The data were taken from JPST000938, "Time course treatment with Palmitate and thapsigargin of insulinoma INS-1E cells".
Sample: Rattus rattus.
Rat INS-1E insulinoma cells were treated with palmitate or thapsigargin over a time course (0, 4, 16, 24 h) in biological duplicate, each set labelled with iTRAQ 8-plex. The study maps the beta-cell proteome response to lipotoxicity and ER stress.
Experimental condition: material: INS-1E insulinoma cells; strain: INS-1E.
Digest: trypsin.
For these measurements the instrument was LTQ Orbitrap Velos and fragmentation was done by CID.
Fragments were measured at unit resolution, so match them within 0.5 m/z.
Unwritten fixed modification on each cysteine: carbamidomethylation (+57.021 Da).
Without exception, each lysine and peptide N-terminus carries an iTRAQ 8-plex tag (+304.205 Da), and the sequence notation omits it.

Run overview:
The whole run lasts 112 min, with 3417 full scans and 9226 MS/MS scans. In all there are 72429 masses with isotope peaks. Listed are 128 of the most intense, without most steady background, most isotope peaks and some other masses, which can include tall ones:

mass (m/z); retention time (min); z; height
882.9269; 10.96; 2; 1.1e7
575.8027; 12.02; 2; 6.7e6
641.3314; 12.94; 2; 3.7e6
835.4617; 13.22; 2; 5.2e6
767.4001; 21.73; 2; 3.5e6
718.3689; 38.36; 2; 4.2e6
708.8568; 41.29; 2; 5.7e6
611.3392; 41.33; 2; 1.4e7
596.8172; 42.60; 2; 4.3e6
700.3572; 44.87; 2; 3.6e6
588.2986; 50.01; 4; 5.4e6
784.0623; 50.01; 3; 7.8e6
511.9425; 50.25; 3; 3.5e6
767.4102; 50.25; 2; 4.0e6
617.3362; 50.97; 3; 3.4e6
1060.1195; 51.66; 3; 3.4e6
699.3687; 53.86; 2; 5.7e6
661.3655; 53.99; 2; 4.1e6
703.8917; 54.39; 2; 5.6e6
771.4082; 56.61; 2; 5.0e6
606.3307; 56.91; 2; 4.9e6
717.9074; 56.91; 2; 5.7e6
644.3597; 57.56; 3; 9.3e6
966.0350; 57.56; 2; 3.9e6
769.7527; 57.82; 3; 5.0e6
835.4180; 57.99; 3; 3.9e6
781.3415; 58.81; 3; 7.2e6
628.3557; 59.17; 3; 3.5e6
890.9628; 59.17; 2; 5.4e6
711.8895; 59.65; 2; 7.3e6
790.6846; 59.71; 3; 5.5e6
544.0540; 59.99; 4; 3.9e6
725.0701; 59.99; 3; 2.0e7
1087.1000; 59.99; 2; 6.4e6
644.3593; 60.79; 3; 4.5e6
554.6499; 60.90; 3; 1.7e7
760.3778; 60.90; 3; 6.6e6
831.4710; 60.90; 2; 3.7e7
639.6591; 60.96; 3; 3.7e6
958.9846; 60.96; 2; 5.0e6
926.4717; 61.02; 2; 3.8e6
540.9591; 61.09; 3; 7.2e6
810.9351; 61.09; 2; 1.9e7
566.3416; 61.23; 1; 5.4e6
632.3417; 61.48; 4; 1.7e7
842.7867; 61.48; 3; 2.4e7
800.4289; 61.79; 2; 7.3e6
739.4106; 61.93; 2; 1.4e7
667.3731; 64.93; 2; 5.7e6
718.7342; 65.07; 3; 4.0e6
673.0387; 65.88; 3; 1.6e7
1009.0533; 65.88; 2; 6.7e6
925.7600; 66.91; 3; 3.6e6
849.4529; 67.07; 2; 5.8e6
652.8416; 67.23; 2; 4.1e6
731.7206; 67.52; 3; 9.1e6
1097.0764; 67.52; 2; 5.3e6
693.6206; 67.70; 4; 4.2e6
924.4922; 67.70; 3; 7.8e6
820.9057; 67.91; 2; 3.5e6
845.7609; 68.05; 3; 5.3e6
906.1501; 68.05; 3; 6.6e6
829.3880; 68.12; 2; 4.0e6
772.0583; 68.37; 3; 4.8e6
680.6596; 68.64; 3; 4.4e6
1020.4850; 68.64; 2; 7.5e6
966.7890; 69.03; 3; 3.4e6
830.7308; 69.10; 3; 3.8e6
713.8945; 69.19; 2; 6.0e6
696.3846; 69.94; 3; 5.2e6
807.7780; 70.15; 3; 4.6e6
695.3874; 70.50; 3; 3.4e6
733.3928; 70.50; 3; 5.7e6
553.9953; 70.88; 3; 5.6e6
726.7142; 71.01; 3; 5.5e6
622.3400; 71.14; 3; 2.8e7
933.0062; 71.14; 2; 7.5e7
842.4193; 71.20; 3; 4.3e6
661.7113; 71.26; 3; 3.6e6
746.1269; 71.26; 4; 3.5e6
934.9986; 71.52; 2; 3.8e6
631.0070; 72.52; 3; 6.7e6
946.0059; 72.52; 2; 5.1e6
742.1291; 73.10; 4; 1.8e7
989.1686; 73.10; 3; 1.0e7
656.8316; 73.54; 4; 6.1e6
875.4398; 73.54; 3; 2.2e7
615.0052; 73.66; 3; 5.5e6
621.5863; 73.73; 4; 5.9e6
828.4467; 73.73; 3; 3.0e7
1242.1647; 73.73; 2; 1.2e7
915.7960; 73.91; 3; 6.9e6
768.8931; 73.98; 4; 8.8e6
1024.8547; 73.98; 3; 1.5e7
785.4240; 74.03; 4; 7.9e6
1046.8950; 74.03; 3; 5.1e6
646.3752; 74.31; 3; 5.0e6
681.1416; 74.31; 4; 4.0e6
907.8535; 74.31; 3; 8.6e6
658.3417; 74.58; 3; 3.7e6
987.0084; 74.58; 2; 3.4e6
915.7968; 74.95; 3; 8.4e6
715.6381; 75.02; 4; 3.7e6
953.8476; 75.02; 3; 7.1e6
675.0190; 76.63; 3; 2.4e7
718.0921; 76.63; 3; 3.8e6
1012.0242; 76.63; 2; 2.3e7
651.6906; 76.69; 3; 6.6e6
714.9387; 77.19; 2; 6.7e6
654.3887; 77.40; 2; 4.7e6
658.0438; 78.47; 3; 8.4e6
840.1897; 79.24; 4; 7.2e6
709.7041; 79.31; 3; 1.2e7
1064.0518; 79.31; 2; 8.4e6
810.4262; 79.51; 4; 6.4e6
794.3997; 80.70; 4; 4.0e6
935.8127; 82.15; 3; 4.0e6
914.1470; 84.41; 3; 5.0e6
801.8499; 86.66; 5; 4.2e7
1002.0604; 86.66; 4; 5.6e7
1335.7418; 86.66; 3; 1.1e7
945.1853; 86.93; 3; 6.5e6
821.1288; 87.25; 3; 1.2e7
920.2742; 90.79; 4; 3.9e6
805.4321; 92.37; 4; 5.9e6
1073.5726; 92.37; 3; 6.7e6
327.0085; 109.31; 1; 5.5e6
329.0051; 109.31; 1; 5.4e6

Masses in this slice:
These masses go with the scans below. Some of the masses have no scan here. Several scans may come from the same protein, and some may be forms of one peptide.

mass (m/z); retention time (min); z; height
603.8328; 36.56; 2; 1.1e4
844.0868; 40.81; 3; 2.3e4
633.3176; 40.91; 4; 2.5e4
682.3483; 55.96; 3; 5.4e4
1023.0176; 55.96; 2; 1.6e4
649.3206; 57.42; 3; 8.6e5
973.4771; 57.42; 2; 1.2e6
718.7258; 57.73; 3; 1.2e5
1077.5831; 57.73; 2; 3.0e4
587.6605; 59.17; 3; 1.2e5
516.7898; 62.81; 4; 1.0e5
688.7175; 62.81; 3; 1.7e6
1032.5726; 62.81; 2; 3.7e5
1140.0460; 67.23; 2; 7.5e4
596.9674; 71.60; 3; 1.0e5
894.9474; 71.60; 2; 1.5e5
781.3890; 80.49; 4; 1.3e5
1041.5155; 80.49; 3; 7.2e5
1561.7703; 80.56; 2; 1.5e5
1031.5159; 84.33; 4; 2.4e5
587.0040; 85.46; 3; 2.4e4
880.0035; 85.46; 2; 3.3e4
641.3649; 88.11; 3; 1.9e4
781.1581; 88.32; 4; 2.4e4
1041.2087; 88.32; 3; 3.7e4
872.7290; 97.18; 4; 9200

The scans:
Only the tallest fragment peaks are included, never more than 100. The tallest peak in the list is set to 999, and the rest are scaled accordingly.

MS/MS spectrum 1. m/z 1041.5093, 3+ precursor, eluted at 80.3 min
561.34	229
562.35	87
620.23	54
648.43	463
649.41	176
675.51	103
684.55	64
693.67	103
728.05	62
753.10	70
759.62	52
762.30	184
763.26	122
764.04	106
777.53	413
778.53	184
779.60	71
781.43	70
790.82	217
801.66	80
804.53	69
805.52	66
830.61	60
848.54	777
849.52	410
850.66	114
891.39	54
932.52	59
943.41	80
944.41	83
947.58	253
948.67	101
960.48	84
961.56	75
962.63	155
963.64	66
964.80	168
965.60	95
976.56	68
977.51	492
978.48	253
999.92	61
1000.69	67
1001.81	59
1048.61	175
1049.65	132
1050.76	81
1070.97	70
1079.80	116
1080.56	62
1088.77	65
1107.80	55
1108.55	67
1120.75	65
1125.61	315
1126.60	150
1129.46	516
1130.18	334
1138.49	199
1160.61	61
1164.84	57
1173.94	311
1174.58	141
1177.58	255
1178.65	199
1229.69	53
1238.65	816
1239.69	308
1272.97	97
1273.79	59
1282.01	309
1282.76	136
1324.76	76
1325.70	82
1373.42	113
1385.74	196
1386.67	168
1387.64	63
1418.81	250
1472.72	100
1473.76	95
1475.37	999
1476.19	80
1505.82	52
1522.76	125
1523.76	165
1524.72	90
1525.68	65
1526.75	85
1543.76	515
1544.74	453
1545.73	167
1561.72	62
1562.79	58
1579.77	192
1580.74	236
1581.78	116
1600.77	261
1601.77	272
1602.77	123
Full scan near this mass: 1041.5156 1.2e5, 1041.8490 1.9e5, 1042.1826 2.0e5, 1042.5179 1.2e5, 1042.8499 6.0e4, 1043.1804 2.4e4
Candidate peptides:
* ELQEGTYIM[Oxidation]SAGPTFETVAESCLLR: near certain
From: Purine nucleoside phosphorylase (Pnp, P85973, Rattus norvegicus)
Ions assigned:
- y4, 561.34
- y4 isotope, 562.35
- y5, 648.43
- y5 isotope, 649.41
- b3, 675.51
- y6, 777.53
- y6 isotope, 778.53
- y14-H2O++, 781.43
- b4, 804.53
- y7, 848.54
- y8, 947.58
- y8 isotope, 948.67
- b6, 962.63
- b6 isotope, 963.64
- y9, 1048.61
- y9 isotope, 1049.65
- b17++, 1088.77
- b7-NH3, 1108.55
- b7, 1125.61
- b7 isotope, 1126.60
- b19++, 1173.94
- y10, 1177.58
- y10 isotope, 1178.65
- b8, 1238.65
- b8 isotope, 1239.69
- b21++, 1282.01
- y11, 1324.76
- b9, 1385.74
- b9 isotope, 1386.67
- b10, 1472.72
- b10 isotope, 1473.76
- y13, 1522.76
- b11-NH3, 1526.75
- b11, 1543.76
- b11 isotope, 1544.74
- y14, 1579.77
- y14 isotope, 1580.74
- b12, 1600.77
- b12 isotope, 1601.77

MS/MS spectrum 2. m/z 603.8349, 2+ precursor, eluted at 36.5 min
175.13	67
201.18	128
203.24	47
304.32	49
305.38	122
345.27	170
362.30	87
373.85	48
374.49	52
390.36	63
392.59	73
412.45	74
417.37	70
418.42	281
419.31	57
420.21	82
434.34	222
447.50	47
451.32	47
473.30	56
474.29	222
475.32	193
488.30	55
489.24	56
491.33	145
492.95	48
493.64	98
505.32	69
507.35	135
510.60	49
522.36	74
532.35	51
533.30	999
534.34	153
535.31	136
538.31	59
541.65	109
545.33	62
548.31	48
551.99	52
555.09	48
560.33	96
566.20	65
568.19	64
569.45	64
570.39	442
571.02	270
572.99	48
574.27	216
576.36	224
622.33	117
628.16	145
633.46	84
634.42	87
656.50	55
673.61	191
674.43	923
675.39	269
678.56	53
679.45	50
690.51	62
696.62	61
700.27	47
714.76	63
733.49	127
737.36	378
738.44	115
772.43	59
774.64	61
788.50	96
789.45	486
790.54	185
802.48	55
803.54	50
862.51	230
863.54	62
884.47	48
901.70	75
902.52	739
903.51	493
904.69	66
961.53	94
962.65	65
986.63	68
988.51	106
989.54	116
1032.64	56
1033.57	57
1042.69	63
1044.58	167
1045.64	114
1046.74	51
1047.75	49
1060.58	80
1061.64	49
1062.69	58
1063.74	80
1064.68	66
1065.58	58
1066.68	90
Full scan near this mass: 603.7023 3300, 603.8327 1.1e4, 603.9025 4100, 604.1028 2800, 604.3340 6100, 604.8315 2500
Candidate peptides:
* LDEAELGR: toss-up
* LDAEEVAR: toss-up
More than one peptide fits the precursor and some of the fragments.
Ions assigned (top candidate):
- y1, 175.13
- y3, 345.27
- a1, 390.36
- b1, 418.42
- b1 isotope, 419.31
- y4, 474.29
- a2, 505.32
- b2, 533.30
- b2 isotope, 534.34
- y5, 545.33
- a3, 634.42
- y6, 674.43
- y6 isotope, 675.39
- b4, 733.49
- y7-NH3, 772.43
- y7, 789.45
- y7 isotope, 790.54
- b5, 862.51
- b5 isotope, 863.54
- b7, 1032.64

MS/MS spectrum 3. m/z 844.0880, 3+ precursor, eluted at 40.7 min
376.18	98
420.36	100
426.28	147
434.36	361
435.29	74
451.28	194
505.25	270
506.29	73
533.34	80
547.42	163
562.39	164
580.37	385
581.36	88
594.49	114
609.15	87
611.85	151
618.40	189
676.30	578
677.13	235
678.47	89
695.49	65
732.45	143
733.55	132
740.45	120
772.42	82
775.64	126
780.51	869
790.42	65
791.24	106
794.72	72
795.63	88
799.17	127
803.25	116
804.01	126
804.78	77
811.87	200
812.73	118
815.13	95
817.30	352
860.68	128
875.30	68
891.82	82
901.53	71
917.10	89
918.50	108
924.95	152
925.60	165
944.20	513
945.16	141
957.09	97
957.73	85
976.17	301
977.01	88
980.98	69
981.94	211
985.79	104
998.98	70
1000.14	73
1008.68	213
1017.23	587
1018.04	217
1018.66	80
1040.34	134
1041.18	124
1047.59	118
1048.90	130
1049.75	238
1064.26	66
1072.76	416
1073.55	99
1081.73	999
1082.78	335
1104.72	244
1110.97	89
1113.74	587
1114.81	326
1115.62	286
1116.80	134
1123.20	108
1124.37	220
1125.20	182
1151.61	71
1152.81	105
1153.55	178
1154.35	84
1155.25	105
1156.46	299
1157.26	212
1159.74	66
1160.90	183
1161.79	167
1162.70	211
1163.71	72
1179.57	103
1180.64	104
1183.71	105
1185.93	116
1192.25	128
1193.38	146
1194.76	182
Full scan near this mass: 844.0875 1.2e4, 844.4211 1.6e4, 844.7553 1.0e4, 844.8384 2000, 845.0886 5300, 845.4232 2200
Candidate peptides:
* EAINQGM[Oxidation]DEELERDEK: near certain
From: Pyruvate dehydrogenase E1 component subunit beta, mitochondrial (Pdhb, P49432, Rattus norvegicus)
Ions assigned:
- b1, 434.36
- b1 isotope, 435.29
- y1, 451.28
- b2, 505.25
- b2 isotope, 506.29
- y2-H2O, 562.39
- y2, 580.37
- y2 isotope, 581.36
- b3, 618.40
- y8++ or y14+++, 676.30
- y3, 695.49
- b4, 732.45
- b13++, 918.50
- y13++, 957.09
- b14++, 976.17
- b8, 1179.57

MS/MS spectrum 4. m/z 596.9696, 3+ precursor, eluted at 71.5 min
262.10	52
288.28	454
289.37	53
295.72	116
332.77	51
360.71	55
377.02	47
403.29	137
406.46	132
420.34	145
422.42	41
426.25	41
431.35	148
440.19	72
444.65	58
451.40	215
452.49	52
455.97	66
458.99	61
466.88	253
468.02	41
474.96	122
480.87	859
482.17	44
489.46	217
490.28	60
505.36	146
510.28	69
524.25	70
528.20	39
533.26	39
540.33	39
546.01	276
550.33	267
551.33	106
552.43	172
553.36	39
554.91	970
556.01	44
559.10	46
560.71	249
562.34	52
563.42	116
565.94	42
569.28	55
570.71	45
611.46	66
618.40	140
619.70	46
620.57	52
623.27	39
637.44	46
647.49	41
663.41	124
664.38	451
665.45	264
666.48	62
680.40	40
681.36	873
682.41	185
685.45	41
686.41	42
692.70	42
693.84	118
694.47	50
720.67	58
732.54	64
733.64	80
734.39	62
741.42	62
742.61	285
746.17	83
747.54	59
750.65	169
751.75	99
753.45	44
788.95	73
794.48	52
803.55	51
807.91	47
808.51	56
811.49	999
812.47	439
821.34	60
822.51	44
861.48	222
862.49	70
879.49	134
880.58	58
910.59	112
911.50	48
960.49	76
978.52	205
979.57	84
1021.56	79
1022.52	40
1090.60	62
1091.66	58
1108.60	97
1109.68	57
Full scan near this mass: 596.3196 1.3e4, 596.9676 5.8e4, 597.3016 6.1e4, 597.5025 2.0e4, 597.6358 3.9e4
Candidate peptides:
* DCTPTVFNFDIR: near certain
From: Fibroblast growth factor receptor substrate 2 (Frs2, A0A8I6A9E6, Rattus norvegicus)
Ions assigned:
- y2, 288.28
- y3, 403.29
- y6++, 406.46
- b1, 420.34
- b6-H2O++, 480.87
- y9-H2O++, 546.01
- y4, 550.33
- y4 isotope, 551.33
- y9++, 554.91
- b2-H2O, 562.34
- b7++, 563.42
- b3-H2O, 663.41
- y5, 664.38
- b3, 681.36
- b3 isotope, 682.41
- b9++, 693.84
- b10-H2O++, 742.61
- y6, 811.49
- y6 isotope, 812.47
- b5-H2O, 861.48
- b5-H2O isotope, 862.49
- b5, 879.49
- b5 isotope, 880.58
- y7, 910.59
- y7 isotope, 911.50
- b6-H2O, 960.49
- b6, 978.52
- b6 isotope, 979.57
- y9, 1108.60
- y9 isotope, 1109.68

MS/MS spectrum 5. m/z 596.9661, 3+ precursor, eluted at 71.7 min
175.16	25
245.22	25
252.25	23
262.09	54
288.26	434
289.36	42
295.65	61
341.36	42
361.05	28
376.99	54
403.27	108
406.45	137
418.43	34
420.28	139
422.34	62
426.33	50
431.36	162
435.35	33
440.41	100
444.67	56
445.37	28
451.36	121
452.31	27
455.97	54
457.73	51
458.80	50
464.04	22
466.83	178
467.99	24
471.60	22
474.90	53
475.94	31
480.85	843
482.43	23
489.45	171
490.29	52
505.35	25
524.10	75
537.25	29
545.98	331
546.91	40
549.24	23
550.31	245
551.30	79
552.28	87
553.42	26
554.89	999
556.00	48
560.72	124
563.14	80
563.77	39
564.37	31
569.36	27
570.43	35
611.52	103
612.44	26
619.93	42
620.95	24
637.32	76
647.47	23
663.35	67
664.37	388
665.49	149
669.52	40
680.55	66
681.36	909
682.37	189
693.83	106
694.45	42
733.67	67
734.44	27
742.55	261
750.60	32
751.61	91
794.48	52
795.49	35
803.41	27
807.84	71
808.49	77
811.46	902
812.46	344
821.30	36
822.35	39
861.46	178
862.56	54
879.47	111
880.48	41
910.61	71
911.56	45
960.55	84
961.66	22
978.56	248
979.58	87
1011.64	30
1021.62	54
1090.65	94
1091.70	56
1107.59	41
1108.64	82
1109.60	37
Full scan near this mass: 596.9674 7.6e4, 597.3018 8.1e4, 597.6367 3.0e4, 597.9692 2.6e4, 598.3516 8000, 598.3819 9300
The same precursor as scan 4 and at about the same time. Shared peaks include scan 4's y3, y4, y5, y6, y6++, y7, y9 and y9++.
Candidate peptides:
* DCTPTVFNFDIR: near certain
From: Fibroblast growth factor receptor substrate 2 (Frs2, A0A8I6A9E6, Rattus norvegicus)
Ions assigned:
- y1, 175.16
- y2, 288.26
- y3, 403.27
- y6++, 406.45
- b1, 420.28
- b5++, 440.41
- b6-H2O++, 480.85
- y9-H2O++, 545.98
- y4, 550.31
- y4 isotope, 551.30
- a2, 552.28
- y9++, 554.89
- b8-H2O++, 611.52
- b3-H2O, 663.35
- y5, 664.37
- y5 isotope, 665.49
- b3, 681.36
- b3 isotope, 682.37
- b9++, 693.83
- b10-H2O++, 742.55
- b10++, 751.61
- y6, 811.46
- y6 isotope, 812.46
- b5-H2O, 861.46
- b5-H2O isotope, 862.56
- b5, 879.47
- b5 isotope, 880.48
- y7, 910.61
- y7 isotope, 911.56
- b6-H2O, 960.55
- b6-H2O isotope, 961.66
- b6, 978.56
- b6 isotope, 979.58
- y8, 1011.64
- y9-H2O, 1090.65
- y9-H2O isotope, 1091.70
- b7-H2O, 1107.59
- y9, 1108.64
- y9 isotope, 1109.60

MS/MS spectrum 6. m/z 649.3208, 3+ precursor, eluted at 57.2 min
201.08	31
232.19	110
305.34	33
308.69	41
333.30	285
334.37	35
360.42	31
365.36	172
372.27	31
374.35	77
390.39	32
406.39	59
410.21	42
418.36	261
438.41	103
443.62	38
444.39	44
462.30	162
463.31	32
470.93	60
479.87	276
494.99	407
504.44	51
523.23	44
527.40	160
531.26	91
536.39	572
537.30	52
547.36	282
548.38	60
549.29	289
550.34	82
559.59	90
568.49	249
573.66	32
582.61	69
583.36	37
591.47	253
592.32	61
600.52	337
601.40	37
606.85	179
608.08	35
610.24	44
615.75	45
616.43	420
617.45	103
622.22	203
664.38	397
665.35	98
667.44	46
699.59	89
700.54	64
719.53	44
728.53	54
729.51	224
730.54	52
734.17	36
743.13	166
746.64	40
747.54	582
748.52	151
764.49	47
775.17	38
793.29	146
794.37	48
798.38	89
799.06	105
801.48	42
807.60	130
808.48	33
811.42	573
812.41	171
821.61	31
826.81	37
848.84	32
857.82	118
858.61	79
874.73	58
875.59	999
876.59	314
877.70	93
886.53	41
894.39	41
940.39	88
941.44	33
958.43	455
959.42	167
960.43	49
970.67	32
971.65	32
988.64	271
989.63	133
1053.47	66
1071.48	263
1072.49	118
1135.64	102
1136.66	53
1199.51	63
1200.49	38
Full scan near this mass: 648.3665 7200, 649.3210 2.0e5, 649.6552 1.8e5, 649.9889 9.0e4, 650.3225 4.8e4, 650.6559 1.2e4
Candidate peptides:
* IESIQLM[Oxidation]M[Oxidation]DSETGR: near certain
From: RNA-binding protein 39 (Rbm39, Q5BJP4, Rattus norvegicus)
Ions assigned:
- y2, 232.19
- y3, 333.30
- a1, 390.39
- y7++, 406.39
- b1, 418.36
- y4, 462.30
- y4 isotope, 463.31
- y8++, 479.87
- b6++, 494.99
- y9-H2O++, 527.40
- y5-H2O, 531.26
- y9++, 536.39
- b2, 547.36
- b2 isotope, 548.38
- y5, 549.29
- y5 isotope, 550.34
- b7-H2O++, 559.59
- b7++, 568.49
- y10-H2O++, 591.47
- y10++, 600.52
- b3-H2O, 616.43
- b3-H2O isotope, 617.45
- y6, 664.38
- y6 isotope, 665.35
- b9++, 699.59
- b4-H2O, 729.51
- b4-H2O isotope, 730.54
- b10++, 743.13
- b4, 747.54
- b4 isotope, 748.52
- b11++, 807.60
- y7, 811.42
- y7 isotope, 812.41
- b5, 875.59
- b5 isotope, 876.59
- b13++, 886.53
- y8-H2O, 940.39
- y8, 958.43
- y8 isotope, 959.42
- b6-H2O, 970.67
- b6-NH3, 971.65
- b6, 988.64
- b6 isotope, 989.63
- y9-H2O, 1053.47
- y9, 1071.48
- y9 isotope, 1072.49
- b7, 1135.64
- b7 isotope, 1136.66
- y10, 1199.51
- y10 isotope, 1200.49

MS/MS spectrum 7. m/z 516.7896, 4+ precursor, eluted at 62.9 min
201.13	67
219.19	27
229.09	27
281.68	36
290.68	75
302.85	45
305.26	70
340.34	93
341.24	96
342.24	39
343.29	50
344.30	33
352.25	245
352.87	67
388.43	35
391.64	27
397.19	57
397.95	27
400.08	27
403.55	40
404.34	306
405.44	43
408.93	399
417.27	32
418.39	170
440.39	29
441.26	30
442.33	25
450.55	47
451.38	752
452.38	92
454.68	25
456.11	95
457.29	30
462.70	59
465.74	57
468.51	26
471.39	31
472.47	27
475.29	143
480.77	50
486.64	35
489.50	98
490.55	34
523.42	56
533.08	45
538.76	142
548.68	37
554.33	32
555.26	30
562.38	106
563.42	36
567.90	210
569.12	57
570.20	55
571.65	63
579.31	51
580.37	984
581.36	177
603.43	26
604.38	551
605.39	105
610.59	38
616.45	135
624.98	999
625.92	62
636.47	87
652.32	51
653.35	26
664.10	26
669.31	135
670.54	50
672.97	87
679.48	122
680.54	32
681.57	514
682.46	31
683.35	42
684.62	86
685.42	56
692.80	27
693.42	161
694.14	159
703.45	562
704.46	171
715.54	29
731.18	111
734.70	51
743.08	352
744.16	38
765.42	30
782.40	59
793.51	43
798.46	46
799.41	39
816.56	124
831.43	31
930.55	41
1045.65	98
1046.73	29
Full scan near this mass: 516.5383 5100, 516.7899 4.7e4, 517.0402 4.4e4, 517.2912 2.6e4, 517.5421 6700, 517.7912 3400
Candidate peptides:
* VAEVLNDPENVEK: near certain
From: Kinesin light chain 1 (Klc1, P37285, Rattus norvegicus)
Ions assigned:
- y3++, 340.34
- b4++, 352.25
- b1, 404.34
- b1 isotope, 405.44
- b5++, 408.93
- y1, 451.38
- y1 isotope, 452.38
- b2, 475.29
- y2-H2O, 562.38
- y2-H2O isotope, 563.42
- y7++, 567.90
- y2, 580.37
- y2 isotope, 581.36
- b3, 604.38
- b3 isotope, 605.39
- y8++, 624.98
- b9++, 636.47
- y3, 679.48
- y3 isotope, 680.54
- y9++, 681.57
- b10-H2O++, 684.62
- b10++, 693.42
- b4, 703.45
- b4 isotope, 704.46
- y10++, 731.18
- b11++, 743.08
- y4, 793.51
- b5, 816.56
- b6, 930.55
- b7, 1045.65
- b7 isotope, 1046.73

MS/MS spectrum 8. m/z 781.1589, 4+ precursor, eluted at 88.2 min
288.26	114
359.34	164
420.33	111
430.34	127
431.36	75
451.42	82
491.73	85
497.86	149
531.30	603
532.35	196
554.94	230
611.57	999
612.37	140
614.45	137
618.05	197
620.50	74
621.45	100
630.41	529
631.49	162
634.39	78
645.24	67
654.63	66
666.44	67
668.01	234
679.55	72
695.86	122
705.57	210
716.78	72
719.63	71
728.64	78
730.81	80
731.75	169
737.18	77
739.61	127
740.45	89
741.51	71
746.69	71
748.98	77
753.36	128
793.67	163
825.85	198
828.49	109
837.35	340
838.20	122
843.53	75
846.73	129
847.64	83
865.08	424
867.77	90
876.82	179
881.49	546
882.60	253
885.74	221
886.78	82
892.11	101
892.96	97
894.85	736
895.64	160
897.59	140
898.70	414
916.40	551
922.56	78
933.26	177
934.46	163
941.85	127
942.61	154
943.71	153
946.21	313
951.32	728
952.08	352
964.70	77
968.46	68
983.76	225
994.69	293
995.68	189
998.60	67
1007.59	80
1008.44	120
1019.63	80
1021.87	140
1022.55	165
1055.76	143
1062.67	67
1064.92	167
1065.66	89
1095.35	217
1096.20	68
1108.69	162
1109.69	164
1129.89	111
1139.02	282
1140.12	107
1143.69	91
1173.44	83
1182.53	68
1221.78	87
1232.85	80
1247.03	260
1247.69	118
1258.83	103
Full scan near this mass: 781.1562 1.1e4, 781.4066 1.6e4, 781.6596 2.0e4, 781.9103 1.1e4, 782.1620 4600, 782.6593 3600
Candidate peptides:
* DGSGFLINLIDSPGHVDFSSEVTAALR: near certain
From: Elongation factor 2 (Eef2, P05197, Rattus norvegicus)
Ions assigned:
- y2, 288.26
- y3, 359.34
- b1, 420.33
- y4, 430.34
- y5, 531.30
- y5 isotope, 532.35
- b9++, 611.57
- b4, 621.45
- y6, 630.41
- y6 isotope, 631.49
- y18+++, 634.39
- y15++, 793.67
- y16++ or b14-H2O++, 837.35
- b6, 881.49
- b6 isotope, 882.60
- y17++, 894.85
- y18++, 951.32
- b7, 994.69
- b7 isotope, 995.68
- y19-H2O++, 998.60
- y19++, 1007.59
- b17++, 1021.87
- y10-H2O, 1062.67
- y20++, 1064.92
- b18++, 1095.35
- b8, 1108.69
- b9, 1221.78

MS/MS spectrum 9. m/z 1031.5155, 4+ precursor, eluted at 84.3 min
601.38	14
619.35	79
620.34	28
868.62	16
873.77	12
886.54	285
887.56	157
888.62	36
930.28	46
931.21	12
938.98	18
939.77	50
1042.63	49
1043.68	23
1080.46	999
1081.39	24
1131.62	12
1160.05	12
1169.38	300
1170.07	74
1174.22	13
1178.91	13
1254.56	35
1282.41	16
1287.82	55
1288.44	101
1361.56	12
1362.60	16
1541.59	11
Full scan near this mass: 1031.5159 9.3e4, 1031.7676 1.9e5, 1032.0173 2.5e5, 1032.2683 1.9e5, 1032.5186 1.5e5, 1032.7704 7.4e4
Candidate peptides:
* AM[Oxidation]AALTDHPYASLTLPDDAASDCLFLRPGLPGTTPF: toss-up
* AMAALTDH[Oxidation]PYASLTLPDDAASDCLFLRPGLPGTTPF: long shot
Positional isomers that this scan does not fully resolve.
From: Putative hydrolase DDAH2 (Ddah2, Q6MG60, Rattus norvegicus), if the peptide is right
Ions assigned (top candidate):
- y6, 619.35
- y6 isotope, 620.34
- y9, 886.54
- y9 isotope, 887.56
- y10, 1042.63
- y10 isotope, 1043.68
- b8, 1131.62
- b30+++, 1169.38

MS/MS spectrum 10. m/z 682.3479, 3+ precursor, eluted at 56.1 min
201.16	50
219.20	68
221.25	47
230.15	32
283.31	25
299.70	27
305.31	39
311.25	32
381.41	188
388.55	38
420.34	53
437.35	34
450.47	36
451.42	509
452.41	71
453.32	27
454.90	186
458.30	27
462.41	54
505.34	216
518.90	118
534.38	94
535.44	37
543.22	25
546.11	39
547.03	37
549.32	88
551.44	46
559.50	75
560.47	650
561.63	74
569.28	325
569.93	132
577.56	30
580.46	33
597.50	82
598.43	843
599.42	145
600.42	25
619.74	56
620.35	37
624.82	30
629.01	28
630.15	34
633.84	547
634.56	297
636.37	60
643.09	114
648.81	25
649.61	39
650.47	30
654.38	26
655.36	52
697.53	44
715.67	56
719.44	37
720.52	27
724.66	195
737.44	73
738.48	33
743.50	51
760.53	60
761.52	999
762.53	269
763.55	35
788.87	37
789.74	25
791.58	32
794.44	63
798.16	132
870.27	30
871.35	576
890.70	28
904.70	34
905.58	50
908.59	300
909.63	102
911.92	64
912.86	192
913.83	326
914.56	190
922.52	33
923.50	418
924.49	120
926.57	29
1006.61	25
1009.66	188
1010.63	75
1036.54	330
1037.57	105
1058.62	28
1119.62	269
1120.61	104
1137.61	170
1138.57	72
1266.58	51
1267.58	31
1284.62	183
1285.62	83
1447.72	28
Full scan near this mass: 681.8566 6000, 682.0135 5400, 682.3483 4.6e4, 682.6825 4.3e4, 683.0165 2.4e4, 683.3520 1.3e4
Candidate peptides:
* DESTGEITFYM[Oxidation]K: near certain
From: Phospholipid-transporting ATPase (Atp9a, A0A8I6GI47, Rattus norvegicus)
Ions assigned:
- y2++, 299.70
- y3++, 381.41
- b1, 420.34
- y1, 451.42
- y1 isotope, 452.41
- y4++, 454.90
- b6++, 462.41
- y5++, 505.34
- b7++, 518.90
- b2, 549.32
- b8-H2O++, 560.47
- b8++, 569.28
- y2-H2O, 580.46
- y2, 598.43
- y2 isotope, 599.42
- b9-H2O++, 633.84
- b3, 636.37
- b9++, 643.09
- b4-H2O, 719.44
- b10++, 724.66
- b4, 737.44
- b4 isotope, 738.48
- y3-H2O, 743.50
- y3, 761.52
- y3 isotope, 762.53
- b5, 794.44
- b11++, 798.16
- y4, 908.59
- y4 isotope, 909.63
- b6, 923.50
- b6 isotope, 924.49
- y5, 1009.66
- y5 isotope, 1010.63
- b7, 1036.54
- b7 isotope, 1037.57
- b8-H2O, 1119.62
- b8-H2O isotope, 1120.61
- b8, 1137.61
- b8 isotope, 1138.57
- b9, 1284.62
- b9 isotope, 1285.62
- b10, 1447.72

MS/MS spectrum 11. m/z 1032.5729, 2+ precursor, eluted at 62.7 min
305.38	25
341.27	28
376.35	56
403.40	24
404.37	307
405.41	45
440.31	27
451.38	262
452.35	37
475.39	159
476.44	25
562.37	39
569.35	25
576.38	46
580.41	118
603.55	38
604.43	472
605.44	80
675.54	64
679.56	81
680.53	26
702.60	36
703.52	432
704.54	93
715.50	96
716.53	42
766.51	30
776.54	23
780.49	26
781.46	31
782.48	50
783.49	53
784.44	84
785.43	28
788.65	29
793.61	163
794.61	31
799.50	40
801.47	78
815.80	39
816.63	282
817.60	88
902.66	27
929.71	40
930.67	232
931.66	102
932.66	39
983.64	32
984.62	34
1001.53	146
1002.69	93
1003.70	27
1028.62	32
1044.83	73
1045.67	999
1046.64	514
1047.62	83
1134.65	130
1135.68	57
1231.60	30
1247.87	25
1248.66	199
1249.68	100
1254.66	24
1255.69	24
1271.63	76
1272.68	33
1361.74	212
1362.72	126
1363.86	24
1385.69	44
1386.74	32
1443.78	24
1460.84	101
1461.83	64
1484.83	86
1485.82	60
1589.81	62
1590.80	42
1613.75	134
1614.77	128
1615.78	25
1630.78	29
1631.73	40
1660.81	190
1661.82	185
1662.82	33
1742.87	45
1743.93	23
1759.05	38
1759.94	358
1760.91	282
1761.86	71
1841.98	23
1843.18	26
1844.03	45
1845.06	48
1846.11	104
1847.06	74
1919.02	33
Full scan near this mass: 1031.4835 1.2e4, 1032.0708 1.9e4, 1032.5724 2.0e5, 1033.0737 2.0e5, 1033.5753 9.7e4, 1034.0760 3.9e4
Same neutral mass as scan 7, in a different charge state and at about the same time. Shared peaks include that scan's b4, b5, b6, b7, y1, y2, y3 and y4.
Candidate peptides:
* VAEVLNDPENVEK: near certain
From: Kinesin light chain 1 (Klc1, P37285, Rattus norvegicus)
Ions assigned:
- a1, 376.35
- b1, 404.37
- b1 isotope, 405.41
- y1, 451.38
- y1 isotope, 452.35
- b2, 475.39
- b2 isotope, 476.44
- y2-H2O, 562.37
- a3, 576.38
- y2, 580.41
- b3, 604.43
- b3 isotope, 605.44
- a4, 675.54
- y3, 679.56
- y3 isotope, 680.53
- b4, 703.52
- b4 isotope, 704.54
- y4-NH3, 776.54
- a5, 788.65
- y4, 793.61
- y4 isotope, 794.61
- b5, 816.63
- b5 isotope, 817.60
- a6, 902.66
- b6, 930.67
- b6 isotope, 931.66
- y6-H2O, 1001.53
- y6-H2O isotope, 1002.69
- b7-NH3, 1028.62
- b7, 1045.67
- b7 isotope, 1046.64
- y7, 1134.65
- y7 isotope, 1135.68
- y8-NH3, 1231.60
- y8, 1248.66
- y8 isotope, 1249.68
- b9-NH3, 1254.66
- b9, 1271.63
- b9 isotope, 1272.68
- y9, 1361.74
- y9 isotope, 1362.72
- b10, 1385.69
- b10 isotope, 1386.74
- y10-NH3, 1443.78
- y10, 1460.84
- y10 isotope, 1461.83
- b11, 1484.83
- b11 isotope, 1485.82
- y11, 1589.81
- y11 isotope, 1590.80
- b12, 1613.75
- b12 isotope, 1614.77
- y12, 1660.81
- y12 isotope, 1661.82

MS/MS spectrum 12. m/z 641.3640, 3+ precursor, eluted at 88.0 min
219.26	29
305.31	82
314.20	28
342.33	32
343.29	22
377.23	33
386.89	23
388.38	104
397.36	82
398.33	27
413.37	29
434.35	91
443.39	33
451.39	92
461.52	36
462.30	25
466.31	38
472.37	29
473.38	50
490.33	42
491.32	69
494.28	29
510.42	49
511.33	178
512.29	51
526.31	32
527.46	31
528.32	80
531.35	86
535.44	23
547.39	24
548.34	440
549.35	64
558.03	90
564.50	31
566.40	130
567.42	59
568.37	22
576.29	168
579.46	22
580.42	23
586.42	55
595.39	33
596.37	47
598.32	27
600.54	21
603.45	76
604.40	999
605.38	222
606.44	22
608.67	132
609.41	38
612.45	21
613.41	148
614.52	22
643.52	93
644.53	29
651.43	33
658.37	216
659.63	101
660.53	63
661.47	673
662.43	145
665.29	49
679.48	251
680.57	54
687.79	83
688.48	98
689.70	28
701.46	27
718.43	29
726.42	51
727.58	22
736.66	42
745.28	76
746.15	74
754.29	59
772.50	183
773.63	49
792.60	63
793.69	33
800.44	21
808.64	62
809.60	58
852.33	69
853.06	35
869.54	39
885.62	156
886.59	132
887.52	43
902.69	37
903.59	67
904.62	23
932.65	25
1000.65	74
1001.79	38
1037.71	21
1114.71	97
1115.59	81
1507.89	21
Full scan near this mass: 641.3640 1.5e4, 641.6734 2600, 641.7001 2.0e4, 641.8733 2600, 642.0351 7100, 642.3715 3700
Candidate peptides:
* EGIPALDNFLD[Dehydrated]K: very likely
From: Elongation factor 2 (Eef2, P05197, Rattus norvegicus)
Ions assigned:
- b6++, 443.39
- y1, 451.39
- b2-H2O, 473.38
- b2, 491.32
- y2-NH3, 531.35
- y2, 548.34
- y2 isotope, 549.35
- b8++, 558.03
- y7++ or a3, 576.29
- b3-H2O, 586.42
- b3, 604.40
- b3 isotope, 605.38
- y3-H2O, 643.52
- y3, 661.47
- y3 isotope, 662.43
- b10++, 687.79
- b4, 701.46
- b5, 772.50
- b5 isotope, 773.63
- y4, 808.64
- b6, 885.62
- b7, 1000.65
- b7 isotope, 1001.79
- y6, 1037.71
- b8, 1114.71
- b8 isotope, 1115.59

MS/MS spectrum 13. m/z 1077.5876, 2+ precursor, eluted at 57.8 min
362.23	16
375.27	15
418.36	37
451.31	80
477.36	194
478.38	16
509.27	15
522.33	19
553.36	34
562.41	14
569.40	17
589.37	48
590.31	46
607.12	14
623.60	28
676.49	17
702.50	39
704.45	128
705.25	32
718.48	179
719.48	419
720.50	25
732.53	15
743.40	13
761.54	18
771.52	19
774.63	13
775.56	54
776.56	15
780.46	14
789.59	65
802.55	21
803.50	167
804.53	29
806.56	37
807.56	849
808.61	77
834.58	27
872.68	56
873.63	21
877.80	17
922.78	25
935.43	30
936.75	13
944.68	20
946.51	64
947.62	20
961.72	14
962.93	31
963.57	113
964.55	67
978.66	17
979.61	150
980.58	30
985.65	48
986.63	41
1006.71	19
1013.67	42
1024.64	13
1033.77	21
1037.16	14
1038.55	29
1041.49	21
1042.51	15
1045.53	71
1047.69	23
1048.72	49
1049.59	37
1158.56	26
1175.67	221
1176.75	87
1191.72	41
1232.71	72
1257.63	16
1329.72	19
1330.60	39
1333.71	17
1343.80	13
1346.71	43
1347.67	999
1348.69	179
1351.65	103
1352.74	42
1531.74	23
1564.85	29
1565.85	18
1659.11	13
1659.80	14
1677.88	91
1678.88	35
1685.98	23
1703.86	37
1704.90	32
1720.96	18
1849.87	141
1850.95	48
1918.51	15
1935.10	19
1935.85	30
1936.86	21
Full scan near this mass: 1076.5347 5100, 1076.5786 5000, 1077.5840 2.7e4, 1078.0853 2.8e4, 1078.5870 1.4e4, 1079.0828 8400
Candidate peptides:
* GDINVCIVGDPSTAK: near certain
From: DNA replication licensing factor MCM6 (Mcm6, A0ABK0L4H1, Rattus norvegicus)
Ions assigned:
- y1, 451.31
- b2, 477.36
- b2 isotope, 478.38
- a3, 562.41
- b4, 704.45
- a5, 775.56
- y5-H2O, 789.59
- b5, 803.50
- b5 isotope, 804.53
- y5, 807.56
- y5 isotope, 808.61
- b6-NH3, 946.51
- b6-NH3 isotope, 947.62
- b6, 963.57
- b6 isotope, 964.55
- y7, 979.61
- y7 isotope, 980.58
- b8-NH3, 1158.56
- b8, 1175.67
- b8 isotope, 1176.75
- y9, 1191.72
- b9, 1232.71
- b10-H2O, 1329.72
- b10, 1347.67
- b10 isotope, 1348.69
- y10, 1351.65
- y10 isotope, 1352.74
- b12, 1531.74
- y12, 1564.85
- y12 isotope, 1565.85
- y13, 1677.88
- y13 isotope, 1678.88
- b14-H2O, 1685.98
- b14, 1703.86
- b14 isotope, 1704.90

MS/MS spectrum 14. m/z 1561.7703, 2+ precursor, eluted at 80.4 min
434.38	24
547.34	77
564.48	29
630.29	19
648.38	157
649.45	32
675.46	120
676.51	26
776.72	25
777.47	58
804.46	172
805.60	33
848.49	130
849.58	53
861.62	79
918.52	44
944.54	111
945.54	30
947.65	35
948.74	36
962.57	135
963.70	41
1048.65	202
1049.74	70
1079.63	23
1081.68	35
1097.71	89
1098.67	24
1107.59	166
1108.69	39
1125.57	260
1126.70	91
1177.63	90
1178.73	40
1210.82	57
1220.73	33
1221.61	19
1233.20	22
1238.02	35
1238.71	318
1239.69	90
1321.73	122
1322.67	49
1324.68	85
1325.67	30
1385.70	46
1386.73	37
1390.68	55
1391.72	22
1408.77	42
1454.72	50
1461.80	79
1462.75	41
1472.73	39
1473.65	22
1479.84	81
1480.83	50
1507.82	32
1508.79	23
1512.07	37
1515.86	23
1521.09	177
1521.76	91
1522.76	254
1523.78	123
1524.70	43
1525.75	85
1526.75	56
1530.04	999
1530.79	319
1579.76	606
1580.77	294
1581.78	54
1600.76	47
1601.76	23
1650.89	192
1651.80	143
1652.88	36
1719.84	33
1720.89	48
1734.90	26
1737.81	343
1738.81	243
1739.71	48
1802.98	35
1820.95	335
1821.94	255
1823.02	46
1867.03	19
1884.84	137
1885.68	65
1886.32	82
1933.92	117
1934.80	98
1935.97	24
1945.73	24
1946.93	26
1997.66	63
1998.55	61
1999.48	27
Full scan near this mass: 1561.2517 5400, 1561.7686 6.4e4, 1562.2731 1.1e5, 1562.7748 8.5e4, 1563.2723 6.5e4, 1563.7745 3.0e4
The same neutral mass as scan 1, in a different charge state and at about the same time. Recurring here: that scan's y6, y7, y8, y9, y10, y11, y13 and y14.
Candidate peptides:
* ELQEGTYIM[Oxidation]SAGPTFETVAESCLLR: near certain
From: Purine nucleoside phosphorylase (Pnp, P85973, Rattus norvegicus)
Ions assigned:
- b1, 434.38
- b2, 547.34
- y5-H2O, 630.29
- y5, 648.38
- y5 isotope, 649.45
- b3, 675.46
- b3 isotope, 676.51
- y6, 777.47
- b4, 804.46
- b4 isotope, 805.60
- y7, 848.49
- y7 isotope, 849.58
- b5, 861.62
- b6-H2O, 944.54
- y8, 947.65
- b6, 962.57
- b6 isotope, 963.70
- y9, 1048.65
- y9 isotope, 1049.74
- a7, 1097.71
- b7-H2O, 1107.59
- b7, 1125.57
- b7 isotope, 1126.70
- y10, 1177.63
- y10 isotope, 1178.73
- a8, 1210.82
- b8-H2O, 1220.73
- b8-NH3, 1221.61
- b8, 1238.71
- b8 isotope, 1239.69
- y11, 1324.68
- y11 isotope, 1325.67
- b9, 1385.70
- b9 isotope, 1386.73
- y12-NH3, 1408.77
- b10-H2O, 1454.72
- b10, 1472.73
- b10 isotope, 1473.65
- a11, 1515.86
- y13, 1522.76
- y13 isotope, 1523.78
- b11-H2O, 1525.75
- y14, 1579.76
- y14 isotope, 1580.77
- b12, 1600.76
- b12 isotope, 1601.76
- y15, 1650.89
- y15 isotope, 1651.80
- y16-H2O, 1719.84
- y16-NH3, 1720.89
- y16, 1737.81
- y16 isotope, 1738.81
- y17-H2O, 1867.03
- y17, 1884.84
- y17 isotope, 1885.68

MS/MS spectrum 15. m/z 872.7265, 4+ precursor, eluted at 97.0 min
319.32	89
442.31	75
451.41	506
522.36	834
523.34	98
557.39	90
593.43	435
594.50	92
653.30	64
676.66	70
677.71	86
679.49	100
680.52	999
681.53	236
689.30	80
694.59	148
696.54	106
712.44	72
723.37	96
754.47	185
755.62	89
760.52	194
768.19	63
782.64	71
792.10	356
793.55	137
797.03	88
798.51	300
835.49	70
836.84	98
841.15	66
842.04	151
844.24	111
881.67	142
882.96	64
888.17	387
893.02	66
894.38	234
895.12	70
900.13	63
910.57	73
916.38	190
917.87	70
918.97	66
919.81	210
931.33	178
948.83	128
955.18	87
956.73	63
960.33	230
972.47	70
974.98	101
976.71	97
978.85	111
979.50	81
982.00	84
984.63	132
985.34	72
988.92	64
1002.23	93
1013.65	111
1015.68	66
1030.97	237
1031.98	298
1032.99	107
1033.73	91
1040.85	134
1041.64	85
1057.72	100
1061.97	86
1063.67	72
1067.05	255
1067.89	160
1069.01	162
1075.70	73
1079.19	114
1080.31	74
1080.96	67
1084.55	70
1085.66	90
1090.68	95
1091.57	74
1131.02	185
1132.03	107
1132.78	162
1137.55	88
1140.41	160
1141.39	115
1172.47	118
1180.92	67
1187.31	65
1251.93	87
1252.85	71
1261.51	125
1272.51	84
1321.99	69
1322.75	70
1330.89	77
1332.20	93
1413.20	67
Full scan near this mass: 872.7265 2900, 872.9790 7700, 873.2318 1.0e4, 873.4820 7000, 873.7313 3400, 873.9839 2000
Candidate peptides: unknown

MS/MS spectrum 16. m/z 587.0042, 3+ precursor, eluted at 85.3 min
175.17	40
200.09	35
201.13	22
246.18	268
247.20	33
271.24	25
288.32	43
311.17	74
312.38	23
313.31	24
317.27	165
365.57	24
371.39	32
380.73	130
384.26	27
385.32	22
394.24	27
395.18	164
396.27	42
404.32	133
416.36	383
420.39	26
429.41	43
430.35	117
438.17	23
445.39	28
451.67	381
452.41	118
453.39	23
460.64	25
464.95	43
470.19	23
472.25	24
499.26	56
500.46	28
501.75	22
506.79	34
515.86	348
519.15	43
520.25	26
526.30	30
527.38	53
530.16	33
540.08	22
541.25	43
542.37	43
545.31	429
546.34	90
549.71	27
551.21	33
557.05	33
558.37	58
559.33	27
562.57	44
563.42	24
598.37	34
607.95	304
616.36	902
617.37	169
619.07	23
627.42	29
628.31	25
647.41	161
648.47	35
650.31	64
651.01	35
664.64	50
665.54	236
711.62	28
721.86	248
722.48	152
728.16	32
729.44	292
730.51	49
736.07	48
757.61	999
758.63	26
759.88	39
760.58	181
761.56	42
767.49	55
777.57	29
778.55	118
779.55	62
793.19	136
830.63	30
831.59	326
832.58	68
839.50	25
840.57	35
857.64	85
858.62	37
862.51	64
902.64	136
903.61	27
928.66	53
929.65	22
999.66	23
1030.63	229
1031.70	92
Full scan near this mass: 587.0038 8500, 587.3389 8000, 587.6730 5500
Candidate peptides:
* VDQLAAQLADLAAR: near certain
From: Vinculin (Vcl, P85972, Rattus norvegicus)
Ions assigned:
- y1, 175.17
- y2, 246.18
- y3, 317.27
- b4++, 380.73
- b1, 404.32
- b5++, 416.36
- y4, 430.35
- b7++, 515.86
- y5-H2O, 527.38
- y5, 545.31
- y5 isotope, 546.34
- y6-H2O, 598.37
- b9++, 607.95
- y6, 616.36
- y6 isotope, 617.37
- b3, 647.41
- b3 isotope, 648.47
- b10++, 665.54
- b11++, 721.86
- y7, 729.44
- y7 isotope, 730.51
- b12++, 757.61
- b4, 760.58
- b4 isotope, 761.56
- b13++, 793.19
- b5, 831.59
- b5 isotope, 832.58
- y8, 857.64
- y8 isotope, 858.62
- b6, 902.64
- b6 isotope, 903.61
- y9, 928.66
- y9 isotope, 929.65
- y10, 999.66
- b7, 1030.63
- b7 isotope, 1031.70

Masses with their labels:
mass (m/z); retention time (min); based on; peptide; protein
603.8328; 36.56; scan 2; LDEAELGR (only a guess); -
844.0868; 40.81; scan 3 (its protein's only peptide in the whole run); EAINQGM[Oxidation]DEELERDEK; Pdhb (rests on one peptide)
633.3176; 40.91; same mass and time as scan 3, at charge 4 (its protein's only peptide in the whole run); EAINQGM[Oxidation]DEELERDEK; Pdhb (rests on one peptide)
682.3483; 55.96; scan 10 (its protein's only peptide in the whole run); DESTGEITFYM[Oxidation]K; Atp9a (rests on one peptide)
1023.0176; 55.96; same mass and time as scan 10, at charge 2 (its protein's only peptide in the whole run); DESTGEITFYM[Oxidation]K; Atp9a (rests on one peptide)
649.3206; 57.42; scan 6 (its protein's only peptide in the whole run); IESIQLM[Oxidation]M[Oxidation]DSETGR; Rbm39 (rests on one peptide)
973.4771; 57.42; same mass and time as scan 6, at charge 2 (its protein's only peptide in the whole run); IESIQLM[Oxidation]M[Oxidation]DSETGR; Rbm39 (rests on one peptide)
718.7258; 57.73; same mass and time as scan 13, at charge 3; GDINVCIVGDPSTAK; Mcm6
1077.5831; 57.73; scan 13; GDINVCIVGDPSTAK; Mcm6
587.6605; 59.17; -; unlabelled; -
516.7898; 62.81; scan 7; VAEVLNDPENVEK; Klc1
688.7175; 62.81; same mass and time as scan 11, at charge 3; VAEVLNDPENVEK; Klc1
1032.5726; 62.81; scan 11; VAEVLNDPENVEK; Klc1
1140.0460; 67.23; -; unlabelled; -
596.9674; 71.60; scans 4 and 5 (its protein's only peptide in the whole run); DCTPTVFNFDIR; Frs2 (rests on one peptide)
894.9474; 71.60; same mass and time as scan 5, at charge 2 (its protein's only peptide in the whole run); DCTPTVFNFDIR; Frs2 (rests on one peptide)
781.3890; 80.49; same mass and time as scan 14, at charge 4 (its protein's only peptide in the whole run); ELQEGTYIM[Oxidation]SAGPTFETVAESCLLR; Pnp (rests on one peptide)
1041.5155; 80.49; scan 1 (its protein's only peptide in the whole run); ELQEGTYIM[Oxidation]SAGPTFETVAESCLLR; Pnp (rests on one peptide)
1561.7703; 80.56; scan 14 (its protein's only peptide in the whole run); ELQEGTYIM[Oxidation]SAGPTFETVAESCLLR; Pnp (rests on one peptide)
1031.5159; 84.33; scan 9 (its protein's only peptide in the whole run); AM[Oxidation]AALTDHPYASLTLPDDAASDCLFLRPGLPGTTPF (only a guess); Ddah2, if the peptide is right (rests on one peptide)
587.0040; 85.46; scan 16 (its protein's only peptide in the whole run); VDQLAAQLADLAAR; Vcl (rests on one peptide)
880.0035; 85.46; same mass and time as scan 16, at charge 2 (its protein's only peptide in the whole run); VDQLAAQLADLAAR; Vcl (rests on one peptide)
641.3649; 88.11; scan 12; EGIPALDNFLD[Dehydrated]K; Eef2
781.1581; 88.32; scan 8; DGSGFLINLIDSPGHVDFSSEVTAALR; Eef2
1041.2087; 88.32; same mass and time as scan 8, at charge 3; DGSGFLINLIDSPGHVDFSSEVTAALR; Eef2
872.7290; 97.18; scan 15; unlabelled; -

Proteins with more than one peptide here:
- Scans 8 and 12: 2 peptides of Elongation factor 2 (Eef2, P05197, Rattus norvegicus). These scans cover residues 94-120 and 846-857 of its 858 residues.